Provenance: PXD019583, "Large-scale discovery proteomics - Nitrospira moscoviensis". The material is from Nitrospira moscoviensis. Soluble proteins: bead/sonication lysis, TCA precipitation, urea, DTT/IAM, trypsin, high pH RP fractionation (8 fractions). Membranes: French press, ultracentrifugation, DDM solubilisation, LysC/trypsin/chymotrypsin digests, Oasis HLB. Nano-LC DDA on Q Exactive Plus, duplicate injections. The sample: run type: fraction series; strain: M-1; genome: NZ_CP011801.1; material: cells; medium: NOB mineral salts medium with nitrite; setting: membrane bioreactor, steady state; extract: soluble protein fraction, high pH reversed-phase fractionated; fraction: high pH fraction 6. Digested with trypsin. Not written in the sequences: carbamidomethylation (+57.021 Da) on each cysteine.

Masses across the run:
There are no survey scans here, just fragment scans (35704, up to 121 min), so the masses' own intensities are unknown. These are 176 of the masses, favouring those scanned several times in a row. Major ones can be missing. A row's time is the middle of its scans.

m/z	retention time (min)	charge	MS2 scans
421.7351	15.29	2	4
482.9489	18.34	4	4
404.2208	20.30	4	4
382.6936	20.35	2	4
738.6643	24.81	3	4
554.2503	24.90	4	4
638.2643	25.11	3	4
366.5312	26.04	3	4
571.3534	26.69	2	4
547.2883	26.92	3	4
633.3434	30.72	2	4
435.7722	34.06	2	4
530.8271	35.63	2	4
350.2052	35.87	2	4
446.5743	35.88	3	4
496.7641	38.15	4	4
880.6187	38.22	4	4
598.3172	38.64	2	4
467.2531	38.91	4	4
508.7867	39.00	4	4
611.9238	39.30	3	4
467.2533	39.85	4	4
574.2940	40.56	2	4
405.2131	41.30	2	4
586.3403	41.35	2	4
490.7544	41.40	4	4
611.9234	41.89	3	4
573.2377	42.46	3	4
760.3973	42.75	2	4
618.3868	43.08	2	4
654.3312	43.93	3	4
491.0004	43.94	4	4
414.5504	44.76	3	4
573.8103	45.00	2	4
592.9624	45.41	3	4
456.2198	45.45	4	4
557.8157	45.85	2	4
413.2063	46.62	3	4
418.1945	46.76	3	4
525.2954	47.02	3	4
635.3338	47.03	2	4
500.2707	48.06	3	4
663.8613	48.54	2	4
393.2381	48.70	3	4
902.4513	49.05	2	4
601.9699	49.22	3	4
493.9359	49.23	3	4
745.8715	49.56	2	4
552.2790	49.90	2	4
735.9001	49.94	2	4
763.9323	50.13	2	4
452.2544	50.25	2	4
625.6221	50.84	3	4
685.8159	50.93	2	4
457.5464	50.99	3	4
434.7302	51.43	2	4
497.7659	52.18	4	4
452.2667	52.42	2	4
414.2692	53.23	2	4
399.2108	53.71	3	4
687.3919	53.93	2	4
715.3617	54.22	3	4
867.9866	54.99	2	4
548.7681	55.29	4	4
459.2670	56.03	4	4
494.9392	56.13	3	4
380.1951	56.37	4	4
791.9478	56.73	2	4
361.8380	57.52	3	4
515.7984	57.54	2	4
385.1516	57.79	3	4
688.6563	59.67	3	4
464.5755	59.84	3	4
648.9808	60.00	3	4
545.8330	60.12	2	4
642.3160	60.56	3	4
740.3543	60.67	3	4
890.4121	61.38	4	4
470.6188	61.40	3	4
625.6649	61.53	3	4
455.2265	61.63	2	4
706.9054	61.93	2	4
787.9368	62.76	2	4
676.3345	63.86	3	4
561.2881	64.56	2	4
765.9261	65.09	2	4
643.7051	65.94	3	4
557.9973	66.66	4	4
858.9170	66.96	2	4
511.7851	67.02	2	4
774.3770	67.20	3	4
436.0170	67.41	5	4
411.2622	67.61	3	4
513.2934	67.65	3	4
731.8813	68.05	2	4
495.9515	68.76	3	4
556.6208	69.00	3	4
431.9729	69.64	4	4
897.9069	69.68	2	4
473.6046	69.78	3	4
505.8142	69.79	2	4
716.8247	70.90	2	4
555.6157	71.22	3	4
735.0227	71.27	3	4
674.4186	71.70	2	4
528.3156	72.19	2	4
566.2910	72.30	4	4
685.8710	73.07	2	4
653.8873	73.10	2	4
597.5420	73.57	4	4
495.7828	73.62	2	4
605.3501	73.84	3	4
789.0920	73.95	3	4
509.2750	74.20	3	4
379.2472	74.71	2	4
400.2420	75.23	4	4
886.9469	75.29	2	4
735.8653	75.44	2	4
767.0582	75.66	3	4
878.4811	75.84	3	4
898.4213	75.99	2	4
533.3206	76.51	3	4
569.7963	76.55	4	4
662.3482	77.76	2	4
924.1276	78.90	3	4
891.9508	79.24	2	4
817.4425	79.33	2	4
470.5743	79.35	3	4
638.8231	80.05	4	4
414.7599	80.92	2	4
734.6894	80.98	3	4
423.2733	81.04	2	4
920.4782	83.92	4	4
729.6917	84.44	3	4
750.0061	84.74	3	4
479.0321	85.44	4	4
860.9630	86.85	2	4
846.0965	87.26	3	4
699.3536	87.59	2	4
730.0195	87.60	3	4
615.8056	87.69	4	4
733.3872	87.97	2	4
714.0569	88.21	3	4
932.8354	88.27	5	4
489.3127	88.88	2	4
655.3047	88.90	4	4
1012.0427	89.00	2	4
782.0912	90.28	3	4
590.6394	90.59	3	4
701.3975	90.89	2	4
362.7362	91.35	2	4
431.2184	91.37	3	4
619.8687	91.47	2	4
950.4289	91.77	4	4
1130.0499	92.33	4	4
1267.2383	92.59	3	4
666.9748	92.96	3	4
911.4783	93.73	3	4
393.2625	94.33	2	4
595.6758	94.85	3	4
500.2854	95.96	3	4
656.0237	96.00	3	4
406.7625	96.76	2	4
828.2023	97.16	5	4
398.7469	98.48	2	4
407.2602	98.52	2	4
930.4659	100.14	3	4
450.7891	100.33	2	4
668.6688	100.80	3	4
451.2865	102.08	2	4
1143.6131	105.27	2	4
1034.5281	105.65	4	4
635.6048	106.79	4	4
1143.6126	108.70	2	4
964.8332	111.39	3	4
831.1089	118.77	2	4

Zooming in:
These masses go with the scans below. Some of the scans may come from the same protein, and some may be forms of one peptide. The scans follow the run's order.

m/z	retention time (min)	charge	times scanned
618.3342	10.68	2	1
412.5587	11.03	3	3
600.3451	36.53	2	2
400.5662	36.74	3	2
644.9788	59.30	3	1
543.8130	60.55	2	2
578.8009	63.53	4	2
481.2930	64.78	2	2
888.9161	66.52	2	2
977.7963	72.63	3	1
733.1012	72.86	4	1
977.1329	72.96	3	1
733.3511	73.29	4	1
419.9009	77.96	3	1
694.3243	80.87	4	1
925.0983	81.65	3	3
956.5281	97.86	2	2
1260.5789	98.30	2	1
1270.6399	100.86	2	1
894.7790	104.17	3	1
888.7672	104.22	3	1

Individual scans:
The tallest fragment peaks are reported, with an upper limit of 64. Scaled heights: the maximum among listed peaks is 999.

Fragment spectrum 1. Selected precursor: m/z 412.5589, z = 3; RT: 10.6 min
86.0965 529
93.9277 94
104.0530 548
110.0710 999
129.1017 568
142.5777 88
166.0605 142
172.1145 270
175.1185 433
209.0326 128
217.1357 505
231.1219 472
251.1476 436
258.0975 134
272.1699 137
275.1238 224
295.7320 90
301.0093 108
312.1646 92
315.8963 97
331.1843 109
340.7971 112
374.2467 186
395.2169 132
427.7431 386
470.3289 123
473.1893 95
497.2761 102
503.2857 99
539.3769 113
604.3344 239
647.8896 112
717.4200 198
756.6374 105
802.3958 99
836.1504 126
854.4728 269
Match: MLHHLTEAKR [confident, 99%]
From: Uncharacterized protein (NITMOv2_4591, A0A0K2GJ39)
Labelled peaks: 110.07 [imm(H)]; 104.05 [imm(M)]; 86.10 [imm(L/I)]; 217.14 [a2]; 251.15 [int. LH]; 175.12 [y1]; 427.74 [y7²⁺]; 854.47 [y7]; 604.33 [y5]; 275.12 [int. HH]; 717.42 [y6]; 374.25 [y3]; 331.18 [y8³⁺]; 503.29 [y4]

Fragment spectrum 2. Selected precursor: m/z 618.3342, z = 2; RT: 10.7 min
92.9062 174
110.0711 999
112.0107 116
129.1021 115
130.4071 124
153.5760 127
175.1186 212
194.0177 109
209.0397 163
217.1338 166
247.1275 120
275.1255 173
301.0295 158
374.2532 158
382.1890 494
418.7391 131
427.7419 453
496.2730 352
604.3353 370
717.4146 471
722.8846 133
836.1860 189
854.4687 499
Same neutral mass as scan 1, in a different charge state and at about the same time. Recurring here: that scan's y1, y3, y5, y6, y7 and y7²⁺.
Match: MLHHLTEAKR [confident, 99%]
From: Uncharacterized protein (NITMOv2_4591, A0A0K2GJ39)
Labelled peaks: 110.07 [imm(H)]; 854.47 [y7]; 382.19 [b3]; 717.41 [y6]; 427.74 [y7²⁺]; 604.34 [y5]; 496.27 [y8²⁺]; 175.12 [y1]; 275.13 [int. HH]; 217.13 [a2]; 374.25 [y3]; 418.74 [y7-H2O²⁺]; 247.13 [int. HH-CO]

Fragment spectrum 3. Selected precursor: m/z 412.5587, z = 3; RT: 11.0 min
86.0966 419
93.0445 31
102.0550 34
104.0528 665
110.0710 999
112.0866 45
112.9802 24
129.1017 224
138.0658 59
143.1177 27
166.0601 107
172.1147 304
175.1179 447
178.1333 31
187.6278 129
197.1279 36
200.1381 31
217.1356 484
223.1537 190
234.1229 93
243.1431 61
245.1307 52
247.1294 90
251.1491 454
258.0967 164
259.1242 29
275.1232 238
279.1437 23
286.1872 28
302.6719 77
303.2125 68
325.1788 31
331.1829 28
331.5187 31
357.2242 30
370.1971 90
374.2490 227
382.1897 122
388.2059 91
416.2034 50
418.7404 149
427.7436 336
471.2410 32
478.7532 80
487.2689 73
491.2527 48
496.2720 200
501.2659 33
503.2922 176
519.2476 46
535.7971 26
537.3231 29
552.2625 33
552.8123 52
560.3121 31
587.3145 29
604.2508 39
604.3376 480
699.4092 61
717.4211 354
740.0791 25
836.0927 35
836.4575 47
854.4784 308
Same neutral mass as scan 2, in a different charge state and at about the same time. The peaks in common include that scan's b3, y1, y3, y5, y6, y7, y7²⁺ and y8²⁺.
Match: MLHHLTEAKR [confident, 99%]
From: Uncharacterized protein (NITMOv2_4591, A0A0K2GJ39)
Labelled peaks: 110.07 [imm(H)]; 104.05 [imm(M)]; 217.14 [a2]; 604.34 [y5]; 251.15 [int. LH]; 175.12 [y1]; 86.10 [imm(L/I)]; 717.42 [y6]; 427.74 [y7²⁺]; 854.48 [y7]; 275.12 [int. HH]; 374.25 [y3]; 496.27 [y8²⁺]; 223.15 [int. LH-CO]; 503.29 [y4]; 418.74 [y7-H2O²⁺]; 187.63 [y3²⁺]; 382.19 [b3]; 388.21 [int. LHH]; 247.13 [int. HH-CO]; 302.67 [y5²⁺]; 487.27 [y8-H2O²⁺]; 303.21 [y2]; 243.14 [y4-H2O²⁺]; 699.41 [y6-H2O]; 245.13 [b2]; 552.81 [y9²⁺]; 491.25 [a4]; 519.25 [b4]; 112.09 [imm(R-NH3)]; 102.06 [imm(E)]; 200.14 [int. AK]; 331.52 [y8³⁺ iso1]; 357.22 [y3-NH3]; 587.31 [y5-NH3]; 331.18 [y8³⁺]; 286.19 [y2-NH3]

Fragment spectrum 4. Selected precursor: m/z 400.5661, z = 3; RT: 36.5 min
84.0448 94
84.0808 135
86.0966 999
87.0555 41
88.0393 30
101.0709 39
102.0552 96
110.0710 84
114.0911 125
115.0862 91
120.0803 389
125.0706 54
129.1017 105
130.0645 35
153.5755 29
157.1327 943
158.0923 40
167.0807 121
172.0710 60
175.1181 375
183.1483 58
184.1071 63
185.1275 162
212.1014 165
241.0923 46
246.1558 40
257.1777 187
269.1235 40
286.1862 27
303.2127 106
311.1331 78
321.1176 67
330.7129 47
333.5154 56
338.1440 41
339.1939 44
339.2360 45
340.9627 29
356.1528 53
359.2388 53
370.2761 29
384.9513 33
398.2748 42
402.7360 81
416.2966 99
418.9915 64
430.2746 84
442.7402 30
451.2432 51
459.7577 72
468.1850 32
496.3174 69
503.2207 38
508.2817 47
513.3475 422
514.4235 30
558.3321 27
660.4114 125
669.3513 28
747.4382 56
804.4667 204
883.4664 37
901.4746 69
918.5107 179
Match: AIPNGSFPLKR [confident, 99%]
From: Uncharacterized protein (NITMOv2_4591, A0A0K2GJ39)
Labelled peaks: 86.10 [imm(L/I)]; 157.13 [a2]; 513.35 [y4]; 120.08 [imm(F)]; 175.12 [y1]; 804.47 [y7]; 257.18 [y4²⁺]; 918.51 [y8]; 212.10 [int. PN]; 185.13 [b2]; 84.08 [imm(K-NH3)]; 660.41 [y5]; 303.21 [y2]; 416.30 [y3]; 402.74 [y7²⁺]; 459.76 [y8²⁺]; 901.47 [y8-NH3]; 496.32 [y4-NH3]; 184.11 [int. PN-CO]; 172.07 [int. NG]; 747.44 [y6]; 356.15 [int. PNGS]; 451.24 [y8-NH3²⁺]; 330.71 [y5²⁺]; 508.28 [y9²⁺]; 339.24 [int. PLK]; 339.19 [y9³⁺]; 87.06 [imm(N)]; 158.09 [y1-NH3]; 269.12 [int. PNG]; 503.22 [int. PNGSF]; 286.19 [y2-NH3]

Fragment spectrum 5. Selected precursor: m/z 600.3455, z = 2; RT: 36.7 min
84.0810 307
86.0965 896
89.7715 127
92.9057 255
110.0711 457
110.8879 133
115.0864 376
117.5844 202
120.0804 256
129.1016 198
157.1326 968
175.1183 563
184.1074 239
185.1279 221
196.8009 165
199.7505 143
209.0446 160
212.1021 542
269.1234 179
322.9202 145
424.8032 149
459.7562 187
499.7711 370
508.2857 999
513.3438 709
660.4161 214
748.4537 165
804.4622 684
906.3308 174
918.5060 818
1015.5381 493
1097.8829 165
Same neutral mass as scan 4, in a different charge state and at about the same time. Recurring here: scan 4's b2, y1, y4, y5, y7, y8, y8²⁺ and y9²⁺.
Match: AIPNGSFPLKR [confident, 99%]
From: Uncharacterized protein (NITMOv2_4591, A0A0K2GJ39)
Labelled peaks: 508.29 [y9²⁺]; 157.13 [a2]; 86.10 [imm(L/I)]; 918.51 [y8]; 513.34 [y4]; 804.46 [y7]; 175.12 [y1]; 212.10 [int. PN]; 499.77 [y9-NH3²⁺]; 84.08 [imm(K-NH3)]; 120.08 [imm(F)]; 184.11 [int. PN-CO]; 185.13 [b2]; 660.42 [y5]; 459.76 [y8²⁺]; 269.12 [int. PNG]

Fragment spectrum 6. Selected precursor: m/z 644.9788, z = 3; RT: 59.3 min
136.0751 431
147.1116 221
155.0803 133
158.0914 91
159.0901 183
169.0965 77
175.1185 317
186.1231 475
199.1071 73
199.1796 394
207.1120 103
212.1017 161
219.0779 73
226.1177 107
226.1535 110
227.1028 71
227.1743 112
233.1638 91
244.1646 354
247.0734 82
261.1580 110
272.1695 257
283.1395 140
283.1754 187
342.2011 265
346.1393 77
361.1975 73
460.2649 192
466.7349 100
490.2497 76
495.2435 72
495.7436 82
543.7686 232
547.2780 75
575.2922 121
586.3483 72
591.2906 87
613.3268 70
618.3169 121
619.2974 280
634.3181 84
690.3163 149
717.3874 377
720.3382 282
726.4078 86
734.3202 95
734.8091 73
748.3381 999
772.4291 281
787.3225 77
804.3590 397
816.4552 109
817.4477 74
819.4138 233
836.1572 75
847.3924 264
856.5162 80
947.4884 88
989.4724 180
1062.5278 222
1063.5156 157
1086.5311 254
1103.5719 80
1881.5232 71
Match: RWFEEVPGKNDDVWR [confident, 99%]
From: Uncharacterized protein (NITMOv2_4591, A0A0K2GJ39)
Labelled peaks: 748.34 [b5]; 804.36 [y6]; 175.12 [y1]; 619.30 [b4]; 1086.53 [y9]; 543.77 [y9²⁺]; 460.26 [y3]; 283.18 [int. PGK]; 159.09 [imm(W)]; 989.47 [y8]; 690.32 [y5]; 575.29 [y4]; 466.73 [y7²⁺]; 158.09 [y1-NH3]; 495.74 [y8²⁺ iso1]; 490.25 [b3]; 361.20 [y2]; 495.24 [y8²⁺]
Probably co-isolated: LIDMVVVTGGER [z=2] - 227.17 [b2]; 342.20 [b3]; 618.32 [y6]; 717.39 [y7]; 816.46 [y8]; 1062.53 [y10]

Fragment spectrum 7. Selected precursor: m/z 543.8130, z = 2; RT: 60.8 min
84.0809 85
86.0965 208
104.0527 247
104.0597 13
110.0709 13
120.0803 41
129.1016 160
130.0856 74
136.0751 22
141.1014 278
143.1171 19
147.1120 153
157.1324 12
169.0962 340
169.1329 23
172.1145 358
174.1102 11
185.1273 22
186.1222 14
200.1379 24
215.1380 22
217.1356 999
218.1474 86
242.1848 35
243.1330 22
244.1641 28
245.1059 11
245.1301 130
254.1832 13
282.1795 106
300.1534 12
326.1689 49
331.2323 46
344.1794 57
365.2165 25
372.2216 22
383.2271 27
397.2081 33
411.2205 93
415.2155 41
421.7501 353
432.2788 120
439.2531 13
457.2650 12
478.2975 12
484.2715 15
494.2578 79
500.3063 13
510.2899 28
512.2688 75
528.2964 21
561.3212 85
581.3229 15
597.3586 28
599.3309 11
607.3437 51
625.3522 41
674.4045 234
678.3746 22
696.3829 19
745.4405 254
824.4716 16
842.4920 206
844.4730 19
Match: MLPALETLAK [confident, 99%]
From: Uncharacterized protein (NITMOv2_4591, A0A0K2GJ39)
Labelled peaks: 217.14 [a2]; 421.75 [y8²⁺]; 169.10 [int. PA]; 141.10 [int. PA-CO]; 745.44 [y7]; 104.05 [imm(M)]; 674.40 [y6]; 86.10 [imm(L/I)]; 842.49 [y8]; 129.10 [y1-H2O]; 147.11 [y1]; 245.13 [b2]; 432.28 [y4]; 282.18 [int. LPA]; 411.22 [int. PALE]; 218.15 [y2]; 561.32 [y5]; 84.08 [imm(K-NH3)]; 512.27 [int. PALET]; 130.09 [y1-NH3]; 344.18 [int. LET]; 326.17 [int. LET-H2O]; 331.23 [y3]; 625.35 [int. PALETL]; 415.22 [int. ALET]; 200.14 [y2-H2O]; 215.14 [int. TL]; 243.13 [int. LE]; 185.13 [int. AL]; 157.13 [int. AL-CO]; 457.27 [int. LETL]

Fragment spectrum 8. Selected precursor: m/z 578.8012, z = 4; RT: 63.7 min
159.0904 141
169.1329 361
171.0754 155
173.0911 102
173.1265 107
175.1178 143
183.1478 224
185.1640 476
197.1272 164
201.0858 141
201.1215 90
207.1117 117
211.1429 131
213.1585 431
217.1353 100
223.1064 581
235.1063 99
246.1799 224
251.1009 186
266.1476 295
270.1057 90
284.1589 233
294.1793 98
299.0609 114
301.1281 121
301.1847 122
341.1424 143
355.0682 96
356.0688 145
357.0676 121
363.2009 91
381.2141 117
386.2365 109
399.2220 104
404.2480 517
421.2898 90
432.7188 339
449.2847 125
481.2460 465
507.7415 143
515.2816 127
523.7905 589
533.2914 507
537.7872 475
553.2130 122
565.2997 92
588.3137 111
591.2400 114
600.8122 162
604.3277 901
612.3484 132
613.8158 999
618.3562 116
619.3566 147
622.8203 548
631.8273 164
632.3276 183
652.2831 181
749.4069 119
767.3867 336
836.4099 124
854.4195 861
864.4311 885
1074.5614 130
Match: LVVHYHDPLTSPVSYAEGTVK [confident, 99%]
From: Uncharacterized protein (NITMOv2_4591, A0A0K2GJ39)
Labelled peaks: 604.33 [y6]; 864.43 [b7]; 854.42 [y8]; 223.11 [int. SY-CO]; 622.82 [b11-H2O²⁺]; 404.25 [y4]; 533.29 [y5]; 185.16 [a2]; 537.79 [b9²⁺]; 481.25 [b8²⁺]; 213.16 [b2]; 169.13 [int. PV-CO]; 432.72 [b7²⁺]; 767.39 [y7]; 266.15 [int. SPV-H2O]; 284.16 [int. SPV]; 183.15 [int. PL-CO]; 246.18 [y2]; 251.10 [int. SY]; 632.33 [b11²⁺ iso1]; 197.13 [int. PV]; 631.83 [b11²⁺]; 201.09 [int. AE]; 612.35 [b5]; 211.14 [int. PL]; 1074.56 [b9]; 515.28 [y5-H2O]; 449.28 [b4]; 836.41 [y8-H2O]; 553.21 [int. HYHD]; 301.13 [int. HY]; 749.41 [b6]; 207.11 [int. YA-CO]; 588.31 [b10²⁺]; 386.24 [y4-H2O]; 173.13 [int. TV-CO]; 399.22 [int. PLTS]; 173.09 [int. AE-CO]; 235.11 [int. YA]; 421.29 [a4]; 201.12 [int. TV]

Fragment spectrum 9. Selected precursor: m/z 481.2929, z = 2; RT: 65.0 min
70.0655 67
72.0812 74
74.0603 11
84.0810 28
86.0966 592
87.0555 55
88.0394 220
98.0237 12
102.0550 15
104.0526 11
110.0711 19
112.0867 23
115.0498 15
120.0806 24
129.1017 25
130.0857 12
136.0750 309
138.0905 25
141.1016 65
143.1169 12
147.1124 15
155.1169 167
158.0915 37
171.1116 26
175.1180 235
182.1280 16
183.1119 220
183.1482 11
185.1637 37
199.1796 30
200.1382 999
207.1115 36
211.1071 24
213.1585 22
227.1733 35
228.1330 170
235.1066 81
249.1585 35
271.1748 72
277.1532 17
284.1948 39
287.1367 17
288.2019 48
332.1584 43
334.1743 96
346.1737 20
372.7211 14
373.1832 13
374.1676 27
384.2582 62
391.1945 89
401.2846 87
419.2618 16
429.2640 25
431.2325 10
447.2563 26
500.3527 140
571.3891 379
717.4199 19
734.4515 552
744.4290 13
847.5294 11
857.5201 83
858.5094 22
Match: NLYAVLLR [confident, 99%]
From: Uncharacterized protein (NITMOv2_4591, A0A0K2GJ39)
Labelled peaks: 200.14 [a2]; 86.10 [imm(L/I)]; 734.45 [y6]; 571.39 [y5]; 136.08 [imm(Y)]; 175.12 [y1]; 228.13 [b2]; 500.35 [y4]; 334.17 [int. YAV]; 391.19 [b3]; 401.28 [y3]; 235.11 [int. YA]; 72.08 [imm(V)]; 271.17 [y2-NH3]; 384.26 [y3-NH3]; 87.06 [a1]; 288.20 [y2]; 284.19 [int. AVL]; 158.09 [y1-NH3]; 185.16 [int. VL-CO]; 207.11 [int. YA-CO]; 249.16 [int. LY-CO]; 227.17 [int. LL]; 199.18 [int. LL-CO]; 374.17 [b3-NH3]; 447.26 [int. LYAV]; 171.11 [int. AV]; 211.11 [b2-NH3]; 112.09 [imm(R-NH3)]; 213.16 [int. VL]; 717.42 [y6-NH3]; 277.15 [int. LY]; 373.18 [b3-H2O]; 143.12 [int. AV-CO]; 847.53 [y7]

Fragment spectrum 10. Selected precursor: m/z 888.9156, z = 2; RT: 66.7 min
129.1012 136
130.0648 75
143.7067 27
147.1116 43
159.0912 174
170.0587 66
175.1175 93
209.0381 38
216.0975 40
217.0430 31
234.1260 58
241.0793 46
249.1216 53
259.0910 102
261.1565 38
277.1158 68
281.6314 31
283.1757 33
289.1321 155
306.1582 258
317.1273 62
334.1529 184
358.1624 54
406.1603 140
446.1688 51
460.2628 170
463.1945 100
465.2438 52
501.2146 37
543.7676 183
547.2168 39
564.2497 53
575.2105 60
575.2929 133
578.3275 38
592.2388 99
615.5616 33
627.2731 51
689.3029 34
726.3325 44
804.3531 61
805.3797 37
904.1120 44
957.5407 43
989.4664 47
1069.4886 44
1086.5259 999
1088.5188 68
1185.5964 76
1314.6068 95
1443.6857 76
Relative to scan 6, this peptide measures about 156.10 Da lighter. Shared peaks include that scan's y1, y3, y4, y6, y8, y9 and y9²⁺. Shifted by that mass: that scan's b3 to 334.15 (b2 here), b4 to 463.19 (b3 here), b5 to 592.24 (b4 here).
Match: WFEEVPGKNDDVWR [confident, 99%]
From: Uncharacterized protein (NITMOv2_4591, A0A0K2GJ39)
Labelled peaks: 1086.53 [y9]; 306.16 [a2]; 334.15 [b2]; 543.77 [y9²⁺]; 159.09 [imm(W)]; 460.26 [y3]; 406.16 [int. FEE]; 575.29 [y4]; 259.09 [int. EE]; 463.19 [b3]; 592.24 [b4]; 175.12 [y1]; 1443.69 [y12]; 1185.60 [y10]; 277.12 [int. FE]; 804.35 [y6]; 249.12 [int. FE-CO]; 627.27 [int. PGKNDD]; 989.47 [y8]; 241.08 [int. EE-H2O]; 1069.49 [y9-NH3]; 283.18 [int. PGK]

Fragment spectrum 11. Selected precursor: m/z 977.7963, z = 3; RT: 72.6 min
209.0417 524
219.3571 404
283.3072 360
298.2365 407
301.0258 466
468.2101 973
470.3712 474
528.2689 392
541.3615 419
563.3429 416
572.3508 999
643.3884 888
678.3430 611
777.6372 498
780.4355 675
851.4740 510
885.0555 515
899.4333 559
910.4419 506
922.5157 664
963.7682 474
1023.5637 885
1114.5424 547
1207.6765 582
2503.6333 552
Match: AYPPASDPIYDDCWAALTAAHAPATKR at M+2 [probable, 90%]
From: Uncharacterized protein (NITMOv2_4591, A0A0K2GJ39)
Labelled peaks: 572.35 [y5]; 643.39 [y6]; 1023.56 [y10]; 780.44 [y7]; 922.52 [y9]; 1207.68 [y12]; 1114.54 [y20²⁺]; 851.47 [y8]

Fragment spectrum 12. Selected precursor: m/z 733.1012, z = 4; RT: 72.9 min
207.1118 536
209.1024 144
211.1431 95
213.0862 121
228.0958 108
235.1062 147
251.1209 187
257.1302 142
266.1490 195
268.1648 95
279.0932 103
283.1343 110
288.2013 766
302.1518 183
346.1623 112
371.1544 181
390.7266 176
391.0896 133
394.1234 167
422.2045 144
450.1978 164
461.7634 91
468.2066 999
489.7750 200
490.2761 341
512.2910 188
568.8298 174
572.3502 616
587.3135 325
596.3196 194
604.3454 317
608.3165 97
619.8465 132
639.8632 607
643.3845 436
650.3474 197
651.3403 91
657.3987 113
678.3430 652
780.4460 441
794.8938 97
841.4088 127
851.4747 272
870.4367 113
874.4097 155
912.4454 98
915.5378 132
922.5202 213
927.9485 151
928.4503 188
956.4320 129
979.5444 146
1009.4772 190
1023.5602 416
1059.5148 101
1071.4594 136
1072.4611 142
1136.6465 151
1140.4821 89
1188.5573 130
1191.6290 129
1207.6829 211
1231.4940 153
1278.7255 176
Match: AYPPASDPIYDDCWAALTAAHAPATKR [confident, 99%]
From: Uncharacterized protein (NITMOv2_4591, A0A0K2GJ39)
Labelled peaks: 468.21 [int. PPASD]; 572.35 [y5]; 639.86 [y13²⁺]; 207.11 [a2]; 780.45 [y7]; 643.38 [y6]; 1023.56 [y10]; 604.35 [y12²⁺]; 851.47 [y8]; 922.52 [y9]; 1207.68 [y12]; 266.15 [int. PPA]; 1009.48 [y18²⁺]; 928.45 [y17²⁺ iso1]; 512.29 [y10²⁺]; 371.15 [int. PASD]; 1278.73 [y13]; 390.73 [y7²⁺]; 568.83 [y11²⁺]; 394.12 [int. YDD]; 927.95 [y17²⁺]; 1136.65 [y11]; 235.11 [b2]; 209.10 [int. AH]; 391.09 [int. DDC]; 213.09 [int. DP]; 870.44 [y16²⁺]; 912.45 [b9]; 211.14 [int. PI]; 461.76 [y9²⁺]

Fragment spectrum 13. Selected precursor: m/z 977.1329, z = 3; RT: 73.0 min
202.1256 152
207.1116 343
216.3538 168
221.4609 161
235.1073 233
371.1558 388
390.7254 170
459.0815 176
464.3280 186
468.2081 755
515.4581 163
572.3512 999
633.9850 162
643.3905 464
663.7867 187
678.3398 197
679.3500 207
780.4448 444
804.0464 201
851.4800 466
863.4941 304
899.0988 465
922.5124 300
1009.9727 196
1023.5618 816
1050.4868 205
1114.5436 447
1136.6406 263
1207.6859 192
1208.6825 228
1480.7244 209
The same neutral mass as scan 12, at another charge and at about the same time. The peaks in common include scan 12's y6, y7, y7²⁺, y8, y9, y10, y11 and y12.
Match: AYPPASDPIYDDCWAALTAAHAPATKR [probable, 90%]
From: Uncharacterized protein (NITMOv2_4591, A0A0K2GJ39)
Labelled peaks: 572.35 [y5]; 1023.56 [y10]; 468.21 [int. PPASD]; 851.48 [y8]; 899.10 [y25³⁺]; 643.39 [y6]; 1114.54 [y20²⁺]; 780.44 [y7]; 371.16 [int. PASD]; 207.11 [a2]; 922.51 [y9]; 1136.64 [y11]; 235.11 [b2]; 1208.68 [y12 iso1]; 1207.69 [y12]; 390.73 [y7²⁺]

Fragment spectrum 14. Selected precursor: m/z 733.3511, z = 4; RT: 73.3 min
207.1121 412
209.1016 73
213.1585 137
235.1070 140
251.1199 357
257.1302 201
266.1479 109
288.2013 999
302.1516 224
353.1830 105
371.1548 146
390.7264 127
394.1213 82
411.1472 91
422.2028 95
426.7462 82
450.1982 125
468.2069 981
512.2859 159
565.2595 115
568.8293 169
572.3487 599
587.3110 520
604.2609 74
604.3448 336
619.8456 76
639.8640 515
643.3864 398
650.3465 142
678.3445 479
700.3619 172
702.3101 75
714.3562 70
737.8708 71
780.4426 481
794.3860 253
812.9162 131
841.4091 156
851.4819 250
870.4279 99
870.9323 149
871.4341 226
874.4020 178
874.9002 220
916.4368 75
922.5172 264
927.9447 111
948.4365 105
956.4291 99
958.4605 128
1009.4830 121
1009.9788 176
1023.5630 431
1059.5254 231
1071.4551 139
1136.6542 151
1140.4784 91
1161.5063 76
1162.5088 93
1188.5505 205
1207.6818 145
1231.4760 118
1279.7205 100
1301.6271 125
Match: AYPPASDPIYDDCWAALTAAHAPATKR at M+1 [confident, 99%]
From: Uncharacterized protein (NITMOv2_4591, A0A0K2GJ39)
Labelled peaks: 468.21 [int. PPASD]; 572.35 [y5]; 639.86 [y13²⁺]; 780.44 [y7]; 1023.56 [y10]; 207.11 [a2]; 643.39 [y6]; 604.34 [y12²⁺]; 922.52 [y9]; 851.48 [y8]; 871.43 [y16²⁺ iso2]; 1009.98 [y18²⁺ iso1]; 568.83 [y11²⁺]; 512.29 [y10²⁺]; 1136.65 [y11]; 870.93 [y16²⁺ iso1]; 371.15 [int. PASD]; 1207.68 [y12]; 235.11 [b2]; 812.92 [y15²⁺]; 390.73 [y7²⁺]; 1009.48 [y18²⁺]; 565.26 [int. PPASDP]; 927.94 [y17²⁺]; 266.15 [int. PPA]; 353.18 [int. PPAS]; 870.43 [y16²⁺]; 394.12 [int. YDD]; 702.31 [b7]; 604.26 [int. PIYDD]

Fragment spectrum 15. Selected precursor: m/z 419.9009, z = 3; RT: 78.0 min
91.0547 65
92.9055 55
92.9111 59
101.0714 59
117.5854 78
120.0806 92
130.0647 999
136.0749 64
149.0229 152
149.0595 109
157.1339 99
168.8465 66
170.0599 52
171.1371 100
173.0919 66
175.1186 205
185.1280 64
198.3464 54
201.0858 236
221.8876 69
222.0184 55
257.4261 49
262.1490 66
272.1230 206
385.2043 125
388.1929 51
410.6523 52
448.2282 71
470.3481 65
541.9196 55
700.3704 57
Match: AEALLQLAWSR [confident, 99%]
From: Uncharacterized protein (NITMOv2_4591, A0A0K2GJ39)
Labelled peaks: 201.09 [b2]; 272.12 [b3]; 175.12 [y1]; 385.20 [b4]; 448.23 [y3]; 173.09 [a2]; 262.15 [y2]; 101.07 [imm(Q)]

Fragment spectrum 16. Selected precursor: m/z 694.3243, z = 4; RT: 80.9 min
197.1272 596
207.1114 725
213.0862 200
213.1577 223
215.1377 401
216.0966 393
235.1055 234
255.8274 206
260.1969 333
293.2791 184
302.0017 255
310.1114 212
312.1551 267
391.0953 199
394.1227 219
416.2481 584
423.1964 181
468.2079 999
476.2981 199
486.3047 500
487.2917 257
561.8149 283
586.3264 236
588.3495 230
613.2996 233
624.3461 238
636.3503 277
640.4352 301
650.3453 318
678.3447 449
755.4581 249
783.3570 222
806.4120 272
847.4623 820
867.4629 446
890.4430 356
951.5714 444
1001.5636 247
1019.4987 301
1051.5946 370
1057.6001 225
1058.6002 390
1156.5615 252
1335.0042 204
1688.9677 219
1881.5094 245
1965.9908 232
Match: AYPPASDPIYDDCWAALTAAHAPATK at M+1 [probable, 90%]
From: Uncharacterized protein (NITMOv2_4591, A0A0K2GJ39)
Labelled peaks: 468.21 [int. PPASD]; 207.11 [a2]; 416.25 [y4]; 678.34 [y7-NH3]; 867.46 [y9]; 1051.59 [y11]; 561.81 [y12²⁺]; 487.29 [y5]; 624.35 [y6]; 235.11 [b2]; 394.12 [int. YDD]

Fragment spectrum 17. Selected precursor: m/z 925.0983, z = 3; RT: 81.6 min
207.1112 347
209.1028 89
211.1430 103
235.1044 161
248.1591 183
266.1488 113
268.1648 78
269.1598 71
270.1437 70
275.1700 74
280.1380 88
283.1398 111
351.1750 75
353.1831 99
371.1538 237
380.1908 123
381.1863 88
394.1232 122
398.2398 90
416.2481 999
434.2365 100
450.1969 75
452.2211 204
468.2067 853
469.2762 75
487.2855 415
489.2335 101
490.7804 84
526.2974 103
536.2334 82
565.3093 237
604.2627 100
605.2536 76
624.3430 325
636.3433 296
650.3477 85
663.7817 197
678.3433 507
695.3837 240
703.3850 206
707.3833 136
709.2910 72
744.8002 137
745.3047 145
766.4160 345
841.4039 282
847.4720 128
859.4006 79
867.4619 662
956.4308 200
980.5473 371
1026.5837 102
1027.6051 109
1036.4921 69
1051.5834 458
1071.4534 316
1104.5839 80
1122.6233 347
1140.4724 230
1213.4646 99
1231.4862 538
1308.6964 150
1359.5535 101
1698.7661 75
Against scan 12, this peptide measures about 156.10 Da lighter. Recurring here: scan 12's b2. Moved by the same mass: that scan's y5 to 416.25 (y4 here), y6 to 487.29 (y5 here), y7 to 624.34 (y6 here), y8 to 695.38 (y7 here), y9 to 766.42 (y8 here).
Match: AYPPASDPIYDDCWAALTAAHAPATK [confident, 99%]
From: Uncharacterized protein (NITMOv2_4591, A0A0K2GJ39)
Labelled peaks: 416.25 [y4]; 468.21 [int. PPASD]; 867.46 [y9]; 1051.58 [y11]; 487.29 [y5]; 980.55 [y10]; 1122.62 [y12]; 207.11 [a2]; 766.42 [y8]; 624.34 [y6]; 695.38 [y7]; 371.15 [int. PASD]; 248.16 [y2]; 235.10 [b2]; 1308.70 [y13]; 394.12 [int. YDD]; 266.15 [int. PPA]; 526.30 [y11²⁺]; 211.14 [int. PI]; 489.23 [int. DPIY]; 434.24 [y9²⁺]; 353.18 [int. PPAS]; 398.24 [y4-H2O]; 209.10 [int. AH]; 381.19 [int. TAAH]; 280.14 [int. AAH]; 490.78 [y10²⁺]; 469.28 [y5-H2O]; 351.18 [int. AAHA]; 1698.77 [y16]; 270.14 [int. PAT]; 1036.49 [y19²⁺]

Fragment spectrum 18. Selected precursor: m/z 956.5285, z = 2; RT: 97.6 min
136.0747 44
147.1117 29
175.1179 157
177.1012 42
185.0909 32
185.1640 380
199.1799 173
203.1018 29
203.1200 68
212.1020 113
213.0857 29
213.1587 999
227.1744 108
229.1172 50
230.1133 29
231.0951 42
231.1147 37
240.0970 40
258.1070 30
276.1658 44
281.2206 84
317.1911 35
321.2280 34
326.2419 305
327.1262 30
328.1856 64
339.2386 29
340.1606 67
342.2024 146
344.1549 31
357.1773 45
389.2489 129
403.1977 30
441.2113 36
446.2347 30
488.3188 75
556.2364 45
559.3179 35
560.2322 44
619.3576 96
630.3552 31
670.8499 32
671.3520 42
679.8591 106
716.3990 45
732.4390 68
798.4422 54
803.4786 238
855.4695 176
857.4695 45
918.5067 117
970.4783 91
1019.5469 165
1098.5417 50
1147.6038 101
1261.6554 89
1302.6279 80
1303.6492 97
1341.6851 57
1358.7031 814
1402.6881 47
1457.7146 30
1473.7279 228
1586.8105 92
Match: VLIIDPNQTDALMVLTR [confident, 99%]
From: Uncharacterized protein (NITMOv2_4591, A0A0K2GJ39)
Labelled peaks: 213.16 [b2]; 1358.70 [y12]; 185.16 [a2]; 326.24 [b3]; 803.48 [y7]; 1473.73 [y13]; 199.18 [int. LI-CO]; 1019.55 [y9]; 175.12 [y1]; 342.20 [int. IID]; 389.25 [y3]; 918.51 [y8]; 212.10 [int. PN]; 227.17 [int. LI]; 679.86 [y12²⁺]; 1147.60 [y10]; 619.36 [y5]; 1586.81 [y14]; 1261.66 [y11]; 488.32 [y4]; 203.12 [int. MV-CO]; 732.44 [y6]; 340.16 [int. PNQ]; 1341.69 [y12-NH3]; 229.12 [int. ID]; 556.24 [int. PNQTD]; 276.17 [y2]; 671.35 [y12-H2O²⁺ iso1]; 231.11 [int. MV]; 185.09 [int. DP-CO]; 670.85 [y12-H2O²⁺]; 344.15 [int. NQT]; 327.13 [int. DPN]; 213.09 [int. DP]; 230.11 [int. QT]

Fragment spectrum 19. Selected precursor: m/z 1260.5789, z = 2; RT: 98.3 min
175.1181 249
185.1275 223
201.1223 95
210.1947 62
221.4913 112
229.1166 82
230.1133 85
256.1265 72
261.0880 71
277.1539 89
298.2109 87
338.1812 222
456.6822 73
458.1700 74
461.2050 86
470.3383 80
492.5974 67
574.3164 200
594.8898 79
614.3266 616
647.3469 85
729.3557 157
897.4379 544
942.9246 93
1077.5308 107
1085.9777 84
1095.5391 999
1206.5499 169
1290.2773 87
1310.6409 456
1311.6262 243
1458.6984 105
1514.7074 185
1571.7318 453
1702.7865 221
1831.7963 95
Match: LALSN(+0.98)GMEMGGFSQPTPADYLYR at M+1 [probable, 90%]
From: Uncharacterized protein (NITMOv2_4591, A0A0K2GJ39)
Labelled peaks: 1095.54 [y9]; 614.33 [y4]; 897.44 [y7]; 1310.64 [y11]; 1571.73 [y14]; 175.12 [y1]; 185.13 [b2]; 338.18 [y2]; 1702.79 [y15]; 1514.71 [y13]; 1206.55 [y10-NH3]; 729.36 [y5]; 1077.53 [y9-H2O]; 201.12 [int. LS]; 1831.80 [y16]; 277.15 [int. YL]; 298.21 [b3]; 261.09 [int. ME]

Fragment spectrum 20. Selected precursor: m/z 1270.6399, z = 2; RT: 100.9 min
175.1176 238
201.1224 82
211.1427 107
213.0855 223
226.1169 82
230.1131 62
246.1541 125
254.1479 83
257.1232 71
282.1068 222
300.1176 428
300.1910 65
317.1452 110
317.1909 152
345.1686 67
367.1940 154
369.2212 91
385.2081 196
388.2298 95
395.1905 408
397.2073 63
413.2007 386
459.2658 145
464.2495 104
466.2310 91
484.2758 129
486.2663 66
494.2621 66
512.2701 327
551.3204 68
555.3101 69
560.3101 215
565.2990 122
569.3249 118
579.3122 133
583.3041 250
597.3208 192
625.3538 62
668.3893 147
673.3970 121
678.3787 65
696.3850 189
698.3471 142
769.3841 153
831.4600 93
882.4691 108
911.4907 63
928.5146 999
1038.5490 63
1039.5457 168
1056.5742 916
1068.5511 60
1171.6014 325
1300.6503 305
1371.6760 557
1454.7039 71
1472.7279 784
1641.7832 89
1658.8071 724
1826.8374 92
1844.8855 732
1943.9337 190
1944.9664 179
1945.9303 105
Match: ALPDSLVWWTAEDQPGTLTAAAAR [confident, 99%]
From: Uncharacterized protein (NITMOv2_4591, A0A0K2GJ39)
Labelled peaks: 928.51 [y10]; 1056.57 [y11]; 1472.73 [y15]; 1844.89 [y17]; 1658.81 [y16]; 1371.68 [y14]; 300.12 [int. PDS]; 413.20 [int. LPDS]; 512.27 [int. PDSLV]; 1171.60 [y12]; 1300.65 [y13]; 175.12 [y1]; 213.09 [int. PD]; 282.11 [int. PDS-H2O]; 560.31 [y6]; 597.32 [b6]; 1943.93 [y18]; 696.39 [b7]; 1039.55 [y11-NH3]; 317.19 [y3]; 459.27 [y5]; 698.35 [int. PDSLVW]; 579.31 [b6-H2O]; 246.15 [y2]; 673.40 [y7]; 569.32 [a6]; 882.47 [b8]; 211.14 [int. LP]; 388.23 [y4]; 831.46 [y9]; 466.23 [b5-H2O]; 1641.78 [y16-NH3]; 226.12 [int. QP]; 201.12 [int. SL]; 1454.70 [y15-H2O]; 486.27 [int. SLVW]; 300.19 [int. SLV]; 678.38 [b7-H2O]; 1038.55 [y11-H2O]; 397.21 [b4]; 911.49 [y10-NH3]; 1068.55 [b9]

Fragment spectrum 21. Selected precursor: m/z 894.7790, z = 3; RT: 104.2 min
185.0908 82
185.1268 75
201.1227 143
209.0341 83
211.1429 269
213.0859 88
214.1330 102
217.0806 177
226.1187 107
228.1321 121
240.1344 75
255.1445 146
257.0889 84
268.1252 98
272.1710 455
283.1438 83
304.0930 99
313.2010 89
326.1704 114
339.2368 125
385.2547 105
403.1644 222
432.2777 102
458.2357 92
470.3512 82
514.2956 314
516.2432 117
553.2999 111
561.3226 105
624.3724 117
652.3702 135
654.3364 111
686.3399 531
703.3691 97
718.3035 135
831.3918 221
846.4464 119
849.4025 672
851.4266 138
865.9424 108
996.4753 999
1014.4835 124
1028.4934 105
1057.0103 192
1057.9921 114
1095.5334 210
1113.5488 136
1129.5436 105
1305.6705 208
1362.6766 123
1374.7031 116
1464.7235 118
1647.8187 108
Match: TDVGMDVLW(+15.99)PSTGPLVFYGDELPR at M+2 [probable, 90%]
From: Uncharacterized protein (NITMOv2_4591, A0A0K2GJ39)
Labelled peaks: 996.48 [y8]; 849.40 [y7]; 686.34 [y6]; 272.17 [y2]; 514.30 [y4]; 211.14 [int. PL]; 403.16 [int. DVGM]; 831.39 [b8]; 1095.53 [y9]; 1305.67 [y11]; 217.08 [b2]; 255.14 [y2-NH3]; 718.30 [b7]; 1362.68 [y12]; 1647.82 [y15]; 385.25 [y3]; 304.09 [int. GMD]; 185.09 [int. PS]

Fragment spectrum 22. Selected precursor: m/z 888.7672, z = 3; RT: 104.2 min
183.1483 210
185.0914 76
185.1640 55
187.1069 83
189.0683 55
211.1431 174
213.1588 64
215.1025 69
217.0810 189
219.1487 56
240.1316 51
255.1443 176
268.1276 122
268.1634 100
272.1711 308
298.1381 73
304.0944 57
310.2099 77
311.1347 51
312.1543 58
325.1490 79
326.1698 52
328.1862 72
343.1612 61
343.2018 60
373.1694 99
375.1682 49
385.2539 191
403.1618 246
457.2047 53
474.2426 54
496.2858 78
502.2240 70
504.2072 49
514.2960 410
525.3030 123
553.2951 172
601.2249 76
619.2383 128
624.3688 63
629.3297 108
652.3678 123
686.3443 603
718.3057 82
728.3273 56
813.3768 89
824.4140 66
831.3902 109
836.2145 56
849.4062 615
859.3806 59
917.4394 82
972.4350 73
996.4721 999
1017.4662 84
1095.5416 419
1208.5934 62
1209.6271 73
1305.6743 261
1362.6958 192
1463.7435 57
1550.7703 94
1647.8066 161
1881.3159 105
Match: TDVGMDVLWPSTGPLVFYGDELPR [confident, 99%]
From: Uncharacterized protein (NITMOv2_4591, A0A0K2GJ39)
Labelled peaks: 996.47 [y8]; 849.41 [y7]; 686.34 [y6]; 1095.54 [y9]; 514.30 [y4]; 272.17 [y2]; 1305.67 [y11]; 403.16 [int. DVGM]; 183.15 [int. PL-CO]; 1362.70 [y12]; 385.25 [y3]; 217.08 [b2]; 255.14 [y2-NH3]; 211.14 [int. PL]; 553.30 [int. PSTGPL]; 619.24 [b6]; 831.39 [b8]; 629.33 [y5]; 268.16 [int. GPL]; 373.17 [b4]; 1550.77 [y14]; 813.38 [b8-H2O]; 1017.47 [b9]; 187.11 [int. DV-CO]; 718.31 [b7]; 496.29 [y4-H2O]; 310.21 [int. PLV]; 185.09 [int. PS]; 601.22 [b6-H2O]; 298.14 [b3-H2O]; 328.19 [int. DVL]; 215.10 [int. DV]; 824.41 [y15²⁺]; 213.16 [int. VL]; 343.16 [int. PSTG]; 1463.74 [y13]; 304.09 [int. GMD]; 185.16 [int. VL-CO]; 189.07 [int. GM]; 311.13 [int. FY]; 504.21 [b5]

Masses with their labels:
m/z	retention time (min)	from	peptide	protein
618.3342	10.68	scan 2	MLHHLTEAKR	Uncharacterized protein (A0A0K2GJ39)
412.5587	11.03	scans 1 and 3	MLHHLTEAKR	Uncharacterized protein (A0A0K2GJ39)
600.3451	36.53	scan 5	AIPNGSFPLKR	Uncharacterized protein (A0A0K2GJ39)
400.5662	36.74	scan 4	AIPNGSFPLKR	Uncharacterized protein (A0A0K2GJ39)
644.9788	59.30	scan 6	RWFEEVPGKNDDVWR	Uncharacterized protein (A0A0K2GJ39)
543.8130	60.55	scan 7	MLPALETLAK	Uncharacterized protein (A0A0K2GJ39)
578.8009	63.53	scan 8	LVVHYHDPLTSPVSYAEGTVK	Uncharacterized protein (A0A0K2GJ39)
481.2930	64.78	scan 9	NLYAVLLR	Uncharacterized protein (A0A0K2GJ39)
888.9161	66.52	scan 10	WFEEVPGKNDDVWR	Uncharacterized protein (A0A0K2GJ39)
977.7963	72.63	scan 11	AYPPASDPIYDDCWAALTAAHAPATKR at M+2	Uncharacterized protein (A0A0K2GJ39)
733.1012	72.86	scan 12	AYPPASDPIYDDCWAALTAAHAPATKR	Uncharacterized protein (A0A0K2GJ39)
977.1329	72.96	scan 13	AYPPASDPIYDDCWAALTAAHAPATKR	Uncharacterized protein (A0A0K2GJ39)
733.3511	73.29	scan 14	AYPPASDPIYDDCWAALTAAHAPATKR at M+1	Uncharacterized protein (A0A0K2GJ39)
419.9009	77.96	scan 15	AEALLQLAWSR	Uncharacterized protein (A0A0K2GJ39)
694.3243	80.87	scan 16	AYPPASDPIYDDCWAALTAAHAPATK at M+1	Uncharacterized protein (A0A0K2GJ39)
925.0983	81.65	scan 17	AYPPASDPIYDDCWAALTAAHAPATK	Uncharacterized protein (A0A0K2GJ39)
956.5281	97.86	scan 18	VLIIDPNQTDALMVLTR	Uncharacterized protein (A0A0K2GJ39)
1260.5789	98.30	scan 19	LALSN(+0.98)GMEMGGFSQPTPADYLYR at M+1	Uncharacterized protein (A0A0K2GJ39)
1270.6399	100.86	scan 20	ALPDSLVWWTAEDQPGTLTAAAAR	Uncharacterized protein (A0A0K2GJ39)
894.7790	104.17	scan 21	TDVGMDVLW(+15.99)PSTGPLVFYGDELPR at M+2	Uncharacterized protein (A0A0K2GJ39)
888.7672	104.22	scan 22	TDVGMDVLWPSTGPLVFYGDELPR	Uncharacterized protein (A0A0K2GJ39)

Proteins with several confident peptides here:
- Scans 1, 2, 3, 4, 5, 6, 7, 8, 9, 10, 11, 12, 13, 14, 15, 16, 17, 18, 19, 20, 21 and 22: 14 peptides of Uncharacterized protein (NITMOv2_4591, A0A0K2GJ39). These scans cover residues 85-135, 164-174, 188-208, 272-295, 312-336, 369-401, 446-456 and 514-537 of its 566 residues.